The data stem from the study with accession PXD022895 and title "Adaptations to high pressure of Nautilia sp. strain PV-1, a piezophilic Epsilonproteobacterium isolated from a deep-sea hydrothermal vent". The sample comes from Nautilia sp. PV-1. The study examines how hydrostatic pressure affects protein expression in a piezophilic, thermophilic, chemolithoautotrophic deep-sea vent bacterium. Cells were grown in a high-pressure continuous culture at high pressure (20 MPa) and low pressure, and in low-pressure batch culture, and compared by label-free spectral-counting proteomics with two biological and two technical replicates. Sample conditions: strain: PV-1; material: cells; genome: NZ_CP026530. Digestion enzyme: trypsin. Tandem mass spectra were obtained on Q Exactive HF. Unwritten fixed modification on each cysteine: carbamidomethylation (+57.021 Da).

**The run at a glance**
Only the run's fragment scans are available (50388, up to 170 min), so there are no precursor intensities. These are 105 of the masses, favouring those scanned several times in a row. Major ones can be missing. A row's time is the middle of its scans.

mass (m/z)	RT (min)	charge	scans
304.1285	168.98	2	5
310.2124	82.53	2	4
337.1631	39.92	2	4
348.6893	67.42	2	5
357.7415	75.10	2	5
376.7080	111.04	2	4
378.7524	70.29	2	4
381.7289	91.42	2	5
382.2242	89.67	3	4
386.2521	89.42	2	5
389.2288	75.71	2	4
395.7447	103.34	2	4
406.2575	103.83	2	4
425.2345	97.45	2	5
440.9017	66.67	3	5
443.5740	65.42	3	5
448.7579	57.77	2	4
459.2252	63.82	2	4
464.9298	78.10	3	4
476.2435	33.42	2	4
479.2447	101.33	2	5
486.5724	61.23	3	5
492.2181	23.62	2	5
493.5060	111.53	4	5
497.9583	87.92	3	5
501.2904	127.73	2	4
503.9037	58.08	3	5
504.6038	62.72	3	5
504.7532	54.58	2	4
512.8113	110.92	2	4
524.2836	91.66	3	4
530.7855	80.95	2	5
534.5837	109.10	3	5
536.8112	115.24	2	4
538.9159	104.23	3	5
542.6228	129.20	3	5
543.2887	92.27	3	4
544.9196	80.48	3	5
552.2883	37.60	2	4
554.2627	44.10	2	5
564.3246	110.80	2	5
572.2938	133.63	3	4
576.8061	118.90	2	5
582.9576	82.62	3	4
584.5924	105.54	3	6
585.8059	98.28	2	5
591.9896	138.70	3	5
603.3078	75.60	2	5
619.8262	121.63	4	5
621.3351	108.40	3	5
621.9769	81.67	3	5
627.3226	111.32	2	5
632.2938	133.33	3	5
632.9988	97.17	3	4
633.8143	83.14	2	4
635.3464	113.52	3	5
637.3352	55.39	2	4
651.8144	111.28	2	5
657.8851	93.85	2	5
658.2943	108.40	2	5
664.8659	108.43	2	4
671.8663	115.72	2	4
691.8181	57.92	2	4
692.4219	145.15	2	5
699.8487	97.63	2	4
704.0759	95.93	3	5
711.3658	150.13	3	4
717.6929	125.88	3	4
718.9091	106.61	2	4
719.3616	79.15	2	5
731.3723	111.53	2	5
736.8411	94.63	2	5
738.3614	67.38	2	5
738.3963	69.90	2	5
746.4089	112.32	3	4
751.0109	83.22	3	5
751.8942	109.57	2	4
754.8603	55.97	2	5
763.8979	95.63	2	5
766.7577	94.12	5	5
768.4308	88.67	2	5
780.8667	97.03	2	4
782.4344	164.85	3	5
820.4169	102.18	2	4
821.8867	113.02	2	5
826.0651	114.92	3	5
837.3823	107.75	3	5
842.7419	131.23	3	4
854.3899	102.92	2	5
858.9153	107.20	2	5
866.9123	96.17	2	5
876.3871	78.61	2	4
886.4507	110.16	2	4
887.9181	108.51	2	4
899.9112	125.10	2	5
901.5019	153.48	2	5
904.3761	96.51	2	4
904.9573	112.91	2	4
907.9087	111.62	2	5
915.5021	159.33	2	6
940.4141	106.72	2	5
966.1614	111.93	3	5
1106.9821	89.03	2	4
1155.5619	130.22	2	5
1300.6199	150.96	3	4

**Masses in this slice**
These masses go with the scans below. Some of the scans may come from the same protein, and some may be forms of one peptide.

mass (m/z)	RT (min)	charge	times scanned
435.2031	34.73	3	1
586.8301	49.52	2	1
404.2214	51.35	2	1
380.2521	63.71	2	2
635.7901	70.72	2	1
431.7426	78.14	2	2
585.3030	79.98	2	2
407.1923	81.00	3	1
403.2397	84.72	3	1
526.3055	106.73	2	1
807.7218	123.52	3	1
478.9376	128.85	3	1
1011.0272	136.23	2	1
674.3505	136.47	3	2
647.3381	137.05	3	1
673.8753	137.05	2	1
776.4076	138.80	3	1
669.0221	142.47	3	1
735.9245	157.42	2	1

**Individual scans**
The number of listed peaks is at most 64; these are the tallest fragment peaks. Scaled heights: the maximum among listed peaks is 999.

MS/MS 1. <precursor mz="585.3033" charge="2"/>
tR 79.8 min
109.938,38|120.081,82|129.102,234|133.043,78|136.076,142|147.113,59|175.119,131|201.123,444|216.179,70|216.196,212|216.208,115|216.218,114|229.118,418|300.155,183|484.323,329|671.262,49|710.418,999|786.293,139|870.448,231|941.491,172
Marked peaks: 175.119 y1 +R, 484.323 y4 +PVL, 710.418 y6 +PE, 870.448 y7 +C, 941.491 y8 +A, 229.118 b2 +DL, 300.155 b3 +A, 201.123 a2, 133.043 immonium C(cam)
Candidate: DLACPEPVLR
Conf.: 99%
Alternative assignments: -

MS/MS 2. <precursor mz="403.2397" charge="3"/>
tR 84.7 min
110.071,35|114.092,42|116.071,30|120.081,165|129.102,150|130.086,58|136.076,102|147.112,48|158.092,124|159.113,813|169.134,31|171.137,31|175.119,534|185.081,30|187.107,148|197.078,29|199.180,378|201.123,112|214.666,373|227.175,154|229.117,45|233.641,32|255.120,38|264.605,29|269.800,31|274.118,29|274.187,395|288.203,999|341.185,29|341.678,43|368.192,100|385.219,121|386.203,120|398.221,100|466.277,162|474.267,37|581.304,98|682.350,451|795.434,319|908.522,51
Marked peaks: 175.119 y1 +R, 466.277 y3 +YK, 233.641 y3^2, 581.304 y4 +D, 682.350 y5 +T, 341.678 y5^2, 795.434 y6 +I, 398.221 y6^2, 908.522 y7 +L, 187.107 b2 +SV, 158.092 y1-NH3, 159.113 a2, 199.180 internal LL-CO, 227.175 internal LL, 136.076 immonium Y
Candidate: SVLLITDYKR
Conf.: 99%
Alternative assignments: -

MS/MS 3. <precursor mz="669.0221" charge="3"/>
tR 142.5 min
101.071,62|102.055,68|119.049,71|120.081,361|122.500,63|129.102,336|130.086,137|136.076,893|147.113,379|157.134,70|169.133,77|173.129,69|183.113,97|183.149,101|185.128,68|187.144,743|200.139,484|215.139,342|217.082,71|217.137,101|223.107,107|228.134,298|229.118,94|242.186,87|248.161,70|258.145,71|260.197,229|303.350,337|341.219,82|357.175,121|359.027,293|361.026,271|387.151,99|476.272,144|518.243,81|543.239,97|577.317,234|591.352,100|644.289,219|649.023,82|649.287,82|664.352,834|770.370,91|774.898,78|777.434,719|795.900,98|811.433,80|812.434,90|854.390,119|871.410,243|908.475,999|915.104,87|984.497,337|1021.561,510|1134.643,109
Marked peaks: 147.113 y1 +K, 260.197 y2 +I, 476.272 y4 +SE, 577.317 y5 +T, 664.352 y6 +S, 777.434 y7 +I, 908.475 y8 +M, 1021.561 y9 +L, 1134.643 y10 +I, 215.139 b2 +TL, 644.289 b6, 871.410 b8 +IN, 984.497 b9 +I, 129.102 y1-H2O, 130.086 y1-NH3, 242.186 y2-H2O, 854.390 b8-NH3, 187.144 a2, 157.134 internal LA-CO, 185.128 internal LA, 200.139 internal NI-CO, 217.082 internal SE, 228.134 internal NI, 341.219 internal INI, 357.175 internal ENI, 102.055 immonium E
Candidate: TLADENINILMISTSEIK
Conf.: 99%
Alternative assignments: -

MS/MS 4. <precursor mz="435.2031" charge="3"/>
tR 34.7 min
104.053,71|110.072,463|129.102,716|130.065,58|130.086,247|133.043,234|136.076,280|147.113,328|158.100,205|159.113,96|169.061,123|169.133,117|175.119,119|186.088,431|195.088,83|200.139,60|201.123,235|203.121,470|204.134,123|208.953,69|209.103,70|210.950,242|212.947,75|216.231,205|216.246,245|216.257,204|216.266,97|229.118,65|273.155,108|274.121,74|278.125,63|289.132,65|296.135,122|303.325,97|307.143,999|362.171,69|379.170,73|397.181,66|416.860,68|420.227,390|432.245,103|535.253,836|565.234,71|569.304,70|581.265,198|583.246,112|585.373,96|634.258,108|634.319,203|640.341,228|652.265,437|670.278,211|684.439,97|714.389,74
Marked peaks: 147.113 y1 +K, 307.143 y2 +C, 420.227 y3 +I, 535.253 y4 +D, 634.319 y5 +V, 296.135 b3 +TGH, 397.181 b4 +T, 583.246 b6 +EG, 670.278 b7 +S, 129.102 y1-H2O, 130.086 y1-NH3, 289.132 y2-H2O, 278.125 b3-H2O, 379.170 b4-H2O, 565.234 b6-H2O, 652.265 b7-H2O, 195.088 internal GH, 201.123 internal DI-CO, 229.118 internal DI, 274.121 internal IC, 110.072 immonium H, 133.043 immonium C(cam)
Candidate: TGHTEGSVDICK
Conf.: 99%
Alternative assignments: -

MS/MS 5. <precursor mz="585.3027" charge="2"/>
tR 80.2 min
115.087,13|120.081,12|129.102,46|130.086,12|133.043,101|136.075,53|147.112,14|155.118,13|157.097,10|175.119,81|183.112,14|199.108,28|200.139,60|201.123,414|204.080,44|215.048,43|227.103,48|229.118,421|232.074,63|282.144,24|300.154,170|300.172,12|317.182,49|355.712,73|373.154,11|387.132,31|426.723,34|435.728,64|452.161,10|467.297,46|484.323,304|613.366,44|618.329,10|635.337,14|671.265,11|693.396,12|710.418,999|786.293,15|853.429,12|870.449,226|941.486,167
Same precursor as scan 1 and at about the same time. Recurring here: scan 1's b2, b3, y1, y4, y6, y7 and y8.
Marked peaks: 175.119 y1 +R, 484.323 y4 +PVL, 613.366 y5 +E, 710.418 y6 +P, 355.712 y6^2, 870.449 y7 +C, 435.728 y7^2, 941.486 y8 +A, 229.118 b2 +DL, 300.154 b3 +A, 467.297 y4-NH3, 693.396 y6-NH3, 853.429 y7-NH3, 426.723 y7-H2O^2, 282.144 b3-H2O, 201.123 a2, 199.108 internal PE-CO, 204.080 internal AC-CO, 227.103 internal PE, 232.074 internal AC, 387.132 internal CPE, 133.043 immonium C(cam)
Candidate: DLACPEPVLR
Conf.: 99%
Alternative assignments: -

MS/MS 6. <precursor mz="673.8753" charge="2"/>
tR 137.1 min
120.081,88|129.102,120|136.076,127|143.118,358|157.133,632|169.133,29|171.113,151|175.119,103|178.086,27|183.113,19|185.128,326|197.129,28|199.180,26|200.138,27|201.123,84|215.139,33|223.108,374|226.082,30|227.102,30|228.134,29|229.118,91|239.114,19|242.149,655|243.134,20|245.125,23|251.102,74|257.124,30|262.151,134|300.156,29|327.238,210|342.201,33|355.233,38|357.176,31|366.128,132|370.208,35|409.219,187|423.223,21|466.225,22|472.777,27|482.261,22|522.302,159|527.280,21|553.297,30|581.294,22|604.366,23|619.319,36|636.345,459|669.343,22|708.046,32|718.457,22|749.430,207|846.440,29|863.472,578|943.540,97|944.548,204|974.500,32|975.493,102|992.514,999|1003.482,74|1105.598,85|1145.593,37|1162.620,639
Marked peaks: 175.119 y1 +R, 262.151 y2 +S, 409.219 y3 +F, 522.302 y4 +L, 636.345 y5 +N, 749.430 y6 +L, 863.472 y7 +N, 992.514 y8 +Q[Deamidated], 1105.598 y9 +I, 553.297 y9^2, 1162.620 y10 +G, 185.128 b2 +AL, 242.149 b3 +G, 355.233 b4 +I, 245.125 y2-NH3, 619.319 y5-NH3, 846.440 y7-NH3, 974.500 y8-H2O, 975.493 y8-NH3, 1145.593 y10-NH3, 581.294 b6-NH3, 157.133 a2, 327.238 a4, 143.118 internal LG-CO, 171.113 internal LG, 200.138 internal NL-CO, 215.139 internal IQ[Deamidated]-CO, 228.134 internal NL, 243.134 internal IQ[Deamidated], 300.156 internal GIQ[Deamidated], 357.176 internal IQ[Deamidated]N, 120.081 immonium F
Candidate: ALGIQ[Deamidated]NLNLFSR
Conf.: 99%
Alternative assignments: -

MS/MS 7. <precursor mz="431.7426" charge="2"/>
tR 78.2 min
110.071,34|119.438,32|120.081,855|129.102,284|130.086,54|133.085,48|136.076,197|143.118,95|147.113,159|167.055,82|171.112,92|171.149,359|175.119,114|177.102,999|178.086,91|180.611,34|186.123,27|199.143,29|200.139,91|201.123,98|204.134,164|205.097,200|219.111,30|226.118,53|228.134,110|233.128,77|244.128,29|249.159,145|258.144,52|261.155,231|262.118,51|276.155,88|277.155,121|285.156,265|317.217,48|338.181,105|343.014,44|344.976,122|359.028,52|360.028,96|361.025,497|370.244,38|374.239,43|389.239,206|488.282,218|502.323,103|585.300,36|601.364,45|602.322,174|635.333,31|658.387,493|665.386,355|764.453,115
Marked peaks: 147.113 y1 +K, 261.155 y2 +N, 374.239 y3 +I, 488.282 y4 +N, 601.364 y5 +I, 658.387 y6 +G, 205.097 b2 +GF, 262.118 b3 +G, 602.322 b6 +INI, 129.102 y1-H2O, 130.086 y1-NH3, 244.128 y2-NH3, 585.300 b6-NH3, 177.102 a2, 143.118 internal GI-CO, 171.112 internal GI, 200.139 internal IN-CO, 228.134 internal IN, 285.156 internal GIN, 120.081 immonium F
Candidate: GFGININK
Conf.: 99%
Alternative assignments: -

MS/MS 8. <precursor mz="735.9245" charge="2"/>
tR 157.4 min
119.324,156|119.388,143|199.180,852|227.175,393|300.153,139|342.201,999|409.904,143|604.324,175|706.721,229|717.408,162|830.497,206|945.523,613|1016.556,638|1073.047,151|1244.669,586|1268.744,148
Marked peaks: 604.324 y5, 717.408 y6 +L, 830.497 y7 +I, 945.523 y8 +D, 1016.556 y9 +A, 1244.669 y11 +DL, 227.175 b2 +LL, 342.201 b3 +D, 199.180 a2, 300.153 internal DLA
Candidate: LLDLADILNETLK
Conf.: 99%
Alternative assignments: -

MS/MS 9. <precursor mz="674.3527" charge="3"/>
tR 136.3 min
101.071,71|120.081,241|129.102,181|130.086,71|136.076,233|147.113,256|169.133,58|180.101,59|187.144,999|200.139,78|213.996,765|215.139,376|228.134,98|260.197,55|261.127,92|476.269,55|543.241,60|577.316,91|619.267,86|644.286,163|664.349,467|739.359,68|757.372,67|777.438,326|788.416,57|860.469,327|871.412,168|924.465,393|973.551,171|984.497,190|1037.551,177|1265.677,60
Against scan 3, this peptide measures about 15.99 Da heavier. The peaks in common include scan 3's b8, b9, y1, y2, y4, y5, y6 and y7. Shifted by that mass: scan 3's y8 to 924.465, y9 to 1037.551.
Marked peaks: 147.113 y1 +K, 260.197 y2 +I, 476.269 y4 +SE, 577.316 y5 +T, 664.349 y6 +S, 777.438 y7 +I, 924.465 y8 +M[Oxidation], 1037.551 y9 +L, 215.139 b2 +TL, 644.286 b6, 757.372 b7 +I, 871.412 b8 +N, 984.497 b9 +I, 129.102 y1-H2O, 130.086 y1-NH3, 860.469 y8-CH4SO, 973.551 y9-CH4SO, 739.359 b7-H2O, 187.144 a2, 200.139 internal NI-CO, 228.134 internal NI, 261.127 internal LM[Oxidation]
Candidate: TLADENINILM[Oxidation]ISTSEIK
Conf.: 99%
Alternative assignments: -

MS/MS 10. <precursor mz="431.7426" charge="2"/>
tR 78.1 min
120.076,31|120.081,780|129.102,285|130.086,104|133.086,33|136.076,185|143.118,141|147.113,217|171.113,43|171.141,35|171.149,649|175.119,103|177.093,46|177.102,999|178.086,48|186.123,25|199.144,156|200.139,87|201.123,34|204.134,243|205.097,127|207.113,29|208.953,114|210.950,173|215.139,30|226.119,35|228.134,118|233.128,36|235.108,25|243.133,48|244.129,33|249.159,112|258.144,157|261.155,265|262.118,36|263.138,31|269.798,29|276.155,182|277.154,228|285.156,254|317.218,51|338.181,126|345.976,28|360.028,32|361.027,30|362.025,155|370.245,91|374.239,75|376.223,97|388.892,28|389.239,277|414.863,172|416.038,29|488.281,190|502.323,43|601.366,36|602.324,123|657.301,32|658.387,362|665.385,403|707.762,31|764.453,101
Same precursor as scan 7 and at about the same time. Shared peaks include that scan's b3, b6, y1, y2, y3, y4, y5 and y6.
Marked peaks: 147.113 y1 +K, 261.155 y2 +N, 374.239 y3 +I, 488.281 y4 +N, 601.366 y5 +I, 658.387 y6 +G, 205.097 b2 +GF, 262.118 b3 +G, 602.324 b6 +INI, 129.102 y1-H2O, 130.086 y1-NH3, 244.129 y2-NH3, 177.102 a2, 285.156 internal GIN, 120.081 immonium F
Candidate: GFGININK
Conf.: 99%
Alternative assignments: -

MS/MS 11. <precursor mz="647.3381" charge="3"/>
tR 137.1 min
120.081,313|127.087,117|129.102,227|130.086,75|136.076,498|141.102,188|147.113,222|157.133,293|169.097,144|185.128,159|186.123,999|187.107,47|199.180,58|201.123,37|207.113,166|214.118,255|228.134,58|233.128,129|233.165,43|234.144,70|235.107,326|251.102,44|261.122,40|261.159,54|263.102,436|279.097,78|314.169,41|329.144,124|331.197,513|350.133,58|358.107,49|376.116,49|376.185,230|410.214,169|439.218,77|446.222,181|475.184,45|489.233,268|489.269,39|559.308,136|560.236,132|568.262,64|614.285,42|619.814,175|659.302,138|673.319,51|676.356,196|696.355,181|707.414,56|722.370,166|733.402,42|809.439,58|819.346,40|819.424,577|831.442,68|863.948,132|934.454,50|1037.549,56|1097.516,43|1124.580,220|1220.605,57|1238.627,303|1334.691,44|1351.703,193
Marked peaks: 147.113 y1 +K, 439.218 y3 +YE, 568.262 y4 +E, 696.355 y5 +K, 809.439 y6 +L, 1037.549 y8 +DI, 1124.580 y9 +S, 1238.627 y10 +N, 619.814 y10^2, 1351.703 y11 +L, 676.356 y11^2, 863.948 y14^2 +DFL, 214.118 b2 +NV, 329.144 b3 +D, 129.102 y1-H2O, 130.086 y1-NH3, 1220.605 y10-H2O, 1334.691 y11-NH3, 186.123 a2, 228.134 internal LN, 233.165 internal FL-CO, 235.107 internal DF-CO, 261.159 internal FL, 263.102 internal DF, 376.185 internal DFL, 489.269 internal DFLL, 120.081 immonium F, 136.076 immonium Y
Candidate: NVDFLLNSDILKEYEK
Conf.: 99%
Alternative assignments: -
Another precursor seems to contribute: ALEMDVIAYDPYIDPSK, charge 3, m/z 647.32; its peaks: 185.128 b2, 234.144 y2, 314.169 b3, 331.197 y3, 446.222 y4, 559.308 y5, 560.236 b5, 659.302 b6, 722.370 y6, 819.424 y7, 934.454 y8, 1097.516 y9

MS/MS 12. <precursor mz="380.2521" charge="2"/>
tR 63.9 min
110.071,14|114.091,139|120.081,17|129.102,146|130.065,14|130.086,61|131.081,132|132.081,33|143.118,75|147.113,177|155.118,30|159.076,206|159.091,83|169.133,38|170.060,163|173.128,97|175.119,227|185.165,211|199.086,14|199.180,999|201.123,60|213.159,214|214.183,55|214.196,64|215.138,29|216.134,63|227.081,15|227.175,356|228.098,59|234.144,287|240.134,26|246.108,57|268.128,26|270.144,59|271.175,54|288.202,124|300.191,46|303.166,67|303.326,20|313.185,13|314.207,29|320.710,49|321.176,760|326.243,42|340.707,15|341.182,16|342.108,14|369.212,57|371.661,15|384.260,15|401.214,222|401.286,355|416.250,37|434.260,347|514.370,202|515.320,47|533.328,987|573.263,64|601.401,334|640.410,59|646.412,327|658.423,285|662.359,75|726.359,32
Marked peaks: 147.113 y1 +K, 533.328 y5, 646.412 y6 +L, 227.175 b2 +IL, 129.102 y1-H2O, 130.086 y1-NH3, 201.123 y2-NH3, 515.320 y5-H2O, 199.180 a2
Candidate: ILTITAK
Conf.: 70%
Alternative assignments: -

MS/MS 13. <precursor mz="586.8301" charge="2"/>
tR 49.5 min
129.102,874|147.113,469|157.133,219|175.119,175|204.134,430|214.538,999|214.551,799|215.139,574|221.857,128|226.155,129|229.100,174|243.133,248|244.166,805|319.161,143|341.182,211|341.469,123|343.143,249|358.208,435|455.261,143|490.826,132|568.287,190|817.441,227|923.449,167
Marked peaks: no ion series assigned
Candidate: unassigned

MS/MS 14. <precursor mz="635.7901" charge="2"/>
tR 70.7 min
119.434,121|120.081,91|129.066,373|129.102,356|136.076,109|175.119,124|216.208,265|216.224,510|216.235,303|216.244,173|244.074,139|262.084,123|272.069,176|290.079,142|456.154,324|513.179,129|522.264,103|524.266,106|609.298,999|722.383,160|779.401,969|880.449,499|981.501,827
Marked peaks: 175.119 y1 +R, 522.264 y4 +AFE, 609.298 y5 +S, 722.383 y6 +I, 779.401 y7 +G, 880.449 y8 +T, 981.501 y9 +T, 290.079 b2 +EC, 272.069 b2-H2O, 262.084 a2, 120.081 immonium F
Candidate: ECTTGISAFER
Conf.: 99%
Alternative assignments: -

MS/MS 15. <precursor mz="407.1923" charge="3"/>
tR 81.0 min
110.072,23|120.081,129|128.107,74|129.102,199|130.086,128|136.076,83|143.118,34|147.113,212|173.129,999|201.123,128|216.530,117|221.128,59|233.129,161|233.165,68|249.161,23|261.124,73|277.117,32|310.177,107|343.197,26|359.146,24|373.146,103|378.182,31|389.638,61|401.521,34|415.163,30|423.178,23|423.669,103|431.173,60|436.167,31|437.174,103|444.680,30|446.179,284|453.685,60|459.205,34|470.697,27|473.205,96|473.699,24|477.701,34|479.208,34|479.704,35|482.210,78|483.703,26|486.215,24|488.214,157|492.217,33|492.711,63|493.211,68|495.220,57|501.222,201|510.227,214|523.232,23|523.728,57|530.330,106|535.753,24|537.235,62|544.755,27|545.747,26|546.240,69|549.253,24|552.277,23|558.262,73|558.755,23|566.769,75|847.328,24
Marked peaks: no ion series assigned
Candidate: unassigned

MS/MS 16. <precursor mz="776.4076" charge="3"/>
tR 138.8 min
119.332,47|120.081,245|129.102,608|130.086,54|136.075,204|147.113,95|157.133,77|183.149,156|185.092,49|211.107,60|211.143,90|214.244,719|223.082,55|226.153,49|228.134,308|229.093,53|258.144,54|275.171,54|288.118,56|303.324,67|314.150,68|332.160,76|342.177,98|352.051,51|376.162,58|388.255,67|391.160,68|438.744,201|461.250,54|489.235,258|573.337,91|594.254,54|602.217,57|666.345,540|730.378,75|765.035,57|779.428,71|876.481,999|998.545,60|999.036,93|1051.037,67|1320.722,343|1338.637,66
Marked peaks: 147.113 y1 +K, 275.171 y2 +Q, 388.255 y3 +L, 666.345 y5 +YD, 779.428 y6 +I, 876.481 y7 +P, 438.744 y7^2, 1320.722 y11, 228.134 b2 +IN, 342.177 b3 +N, 1338.637 b11, 129.102 y1-H2O, 130.086 y1-NH3, 258.144 y2-NH3, 211.107 b2-NH3, 183.149 internal IP-CO, 185.092 internal PS, 211.143 internal IP, 226.153 internal KP, 229.093 internal NN, 314.150 internal PSF-H2O, 332.160 internal PSF, 376.162 internal NNF, 391.160 internal FQD, 489.235 internal PIYD, 730.378 internal PIYDLQ, 120.081 immonium F, 136.075 immonium Y
Candidate: INNFQDFKPSFIPIYDLQK
Conf.: 99%
Alternative assignments: -

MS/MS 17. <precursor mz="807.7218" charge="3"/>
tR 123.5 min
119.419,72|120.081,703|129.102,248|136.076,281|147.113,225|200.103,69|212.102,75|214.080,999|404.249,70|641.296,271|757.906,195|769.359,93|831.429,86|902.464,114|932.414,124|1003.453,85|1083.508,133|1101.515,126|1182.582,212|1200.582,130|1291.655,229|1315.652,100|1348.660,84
Marked peaks: no ion series assigned
Candidate: unassigned

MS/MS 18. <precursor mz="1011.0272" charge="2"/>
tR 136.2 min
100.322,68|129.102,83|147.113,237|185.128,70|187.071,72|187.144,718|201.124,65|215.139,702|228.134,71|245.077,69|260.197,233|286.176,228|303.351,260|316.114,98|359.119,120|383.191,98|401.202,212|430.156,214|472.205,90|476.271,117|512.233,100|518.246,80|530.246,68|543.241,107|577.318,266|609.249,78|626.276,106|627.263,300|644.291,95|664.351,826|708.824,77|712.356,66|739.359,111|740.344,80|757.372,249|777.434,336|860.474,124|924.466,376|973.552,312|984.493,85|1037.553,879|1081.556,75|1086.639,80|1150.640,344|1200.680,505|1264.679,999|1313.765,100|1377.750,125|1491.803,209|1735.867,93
The same neutral mass as scan 9, in a different charge state and at about the same time. Recurring here: scan 9's y1, y2, y4, y5, y6, y7, y8 and y9.
Marked peaks: 147.113 y1 +K, 260.197 y2 +I, 476.271 y4 +SE, 577.318 y5 +T, 664.351 y6 +S, 777.434 y7 +I, 924.466 y8 +M[Oxidation], 1037.553 y9 +L, 1150.640 y10 +I, 1264.679 y11 +N, 1491.803 y13 +NI, 1735.867 y15 +DE, 215.139 b2 +TL, 286.176 b3 +A, 401.202 b4 +D, 530.246 b5 +E, 644.291 b6 +N, 757.372 b7 +I, 984.493 b9 +NI, 129.102 y1-H2O, 860.474 y8-CH4SO, 973.552 y9-CH4SO, 1086.639 y10-CH4SO, 1200.680 y11-CH4SO, 1313.765 y12-CH4SO, 383.191 b4-H2O, 512.233 b5-H2O, 626.276 b6-H2O, 627.263 b6-NH3, 739.359 b7-H2O, 740.344 b7-NH3, 187.144 a2, 185.128 internal LA, 187.071 internal AD, 201.124 internal IS, 228.134 internal NI, 245.077 internal DE, 316.114 internal ADE, 359.119 internal DEN, 430.156 internal ADEN, 472.205 internal DENI
Candidate: TLADENINILM[Oxidation]ISTSEIK
Conf.: 99%
Alternative assignments: -

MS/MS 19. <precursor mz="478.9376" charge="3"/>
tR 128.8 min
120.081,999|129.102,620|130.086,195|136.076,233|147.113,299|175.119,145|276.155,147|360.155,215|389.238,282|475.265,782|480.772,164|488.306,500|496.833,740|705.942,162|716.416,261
Marked peaks: 147.113 y1 +K, 276.155 y2 +E, 389.238 y3 +L, 488.306 y4 +V, 716.416 y6 +DI, 480.772 y8^2 +PF, 475.265 b4, 129.102 y1-H2O, 130.086 y1-NH3, 360.155 internal PFD, 120.081 immonium F
Candidate: KFQAPFDIVLEK
Conf.: 99%
Alternative assignments: -

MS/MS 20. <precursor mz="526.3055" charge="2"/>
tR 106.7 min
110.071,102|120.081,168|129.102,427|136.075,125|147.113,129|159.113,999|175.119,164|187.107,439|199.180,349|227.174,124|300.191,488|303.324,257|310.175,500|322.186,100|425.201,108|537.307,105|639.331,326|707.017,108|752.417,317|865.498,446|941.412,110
Against scan 2, this peptide measures about 156.10 Da lighter. The peaks in common include that scan's b2. Moved by the same mass: scan 2's y3 to 310.175 (y2 here), y4 to 425.201 (y3 here), y6 to 639.331 (y5 here), y7 to 752.417 (y6 here).
Marked peaks: 147.113 y1 +K, 310.175 y2 +Y, 425.201 y3 +D, 639.331 y5 +IT, 752.417 y6 +L, 865.498 y7 +L, 187.107 b2 +SV, 300.191 b3 +L, 129.102 y1-H2O, 159.113 a2, 199.180 internal LL-CO, 227.174 internal LL, 136.075 immonium Y
Candidate: SVLLITDYK
Conf.: 99%
Alternative assignments: -

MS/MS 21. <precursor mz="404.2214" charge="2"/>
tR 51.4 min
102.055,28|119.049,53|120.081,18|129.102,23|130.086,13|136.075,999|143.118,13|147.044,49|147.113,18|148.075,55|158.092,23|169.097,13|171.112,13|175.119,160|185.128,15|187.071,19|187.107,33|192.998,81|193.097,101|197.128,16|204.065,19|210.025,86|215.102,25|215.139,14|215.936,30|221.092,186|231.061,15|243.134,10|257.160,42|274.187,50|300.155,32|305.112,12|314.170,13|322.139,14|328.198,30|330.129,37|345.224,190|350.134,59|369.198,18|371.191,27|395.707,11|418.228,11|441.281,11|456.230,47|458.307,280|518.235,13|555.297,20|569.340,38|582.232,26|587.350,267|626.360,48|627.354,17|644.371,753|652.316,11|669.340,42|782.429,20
Marked peaks: 175.119 y1 +R, 274.187 y2 +V, 345.224 y3 +A, 458.307 y4 +L, 587.350 y5 +E, 644.371 y6 +G, 221.092 b2 +YG, 350.134 b3 +E, 158.092 y1-NH3, 257.160 y2-NH3, 328.198 y3-NH3, 441.281 y4-NH3, 569.340 y5-H2O, 626.360 y6-H2O, 193.097 a2, 322.139 a3, 395.707 p-NH3^2, 143.118 internal AV-CO, 171.112 internal AV, 185.128 internal LA, 187.071 internal GE, 215.139 internal EL-CO, 243.134 internal EL, 300.155 internal GEL, 314.170 internal ELA, 371.191 internal GELA, 102.055 immonium E, 136.075 immonium Y
Candidate: YGELAVR
Conf.: 99%
Alternative assignments: -
Another precursor seems to contribute: VDDVINVSGHR, charge 3, m/z 404.21; its peaks: 215.102 b2, 330.129 b3, 369.198 y3, 456.230 y4, 555.297 y5, 669.340 y6, 782.429 y7

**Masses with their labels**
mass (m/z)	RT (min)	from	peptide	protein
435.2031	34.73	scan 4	TGHTEGSVDICK	ribB
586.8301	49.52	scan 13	no label	-
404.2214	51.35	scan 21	YGELAVR	Aspartokinase (B9LAF0)
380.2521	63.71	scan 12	ILTITAK (uncertain)	Fibronectin/fibrinogen-binding protein (B9L7P9), if the peptide is right
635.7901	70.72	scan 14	ECTTGISAFER	ribB
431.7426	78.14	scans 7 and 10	GFGININK	ribB
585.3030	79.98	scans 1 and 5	DLACPEPVLR	Mercuric transport protein MerT (B9L5P5)
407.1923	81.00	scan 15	no label	-
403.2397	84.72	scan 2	SVLLITDYKR	DNA replication regulator family (B9LAE9)
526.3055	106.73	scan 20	SVLLITDYK	DNA replication regulator family (B9LAE9)
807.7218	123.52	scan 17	no label	-
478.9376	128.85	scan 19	KFQAPFDIVLEK	Fibronectin/fibrinogen-binding protein (B9L7P9)
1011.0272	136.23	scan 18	TLADENINILM[Oxidation]ISTSEIK	Aspartokinase (B9LAF0)
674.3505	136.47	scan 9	TLADENINILM[Oxidation]ISTSEIK	Aspartokinase (B9LAF0)
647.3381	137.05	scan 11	NVDFLLNSDILKEYEK	ribB
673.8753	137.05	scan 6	ALGIQ[Deamidated]NLNLFSR	ribB
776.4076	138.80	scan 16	INNFQDFKPSFIPIYDLQK	DNA replication regulator family (B9LAE9)
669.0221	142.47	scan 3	TLADENINILMISTSEIK	Aspartokinase (B9LAF0)
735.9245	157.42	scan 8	LLDLADILNETLK	DNA replication regulator family (B9LAE9)

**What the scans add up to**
- Scans 2, 8, 16 and 20: 4 peptides of DNA replication regulator family (NAMH_1213, B9LAE9, Nautilia profundicola). These scans cover residues 42-51, 62-80 and 156-168 of its 177 residues.
- Scans 3, 9, 18 and 21: 2 peptides of Aspartokinase (NAMH_1214, B9LAF0, Nautilia profundicola). These scans cover residues 360-377 and 386-392 of its 402 residues.
- Scans 4, 6, 7, 10, 11 and 14: 5 peptides of 3,4-dihydroxy-2-butanone 4-phosphate synthase (ribB, B9L8Z6, Nautilia profundicola). These scans cover residues 95-105, 142-153, 256-271, 306-317 and 327-334 of its 338 residues.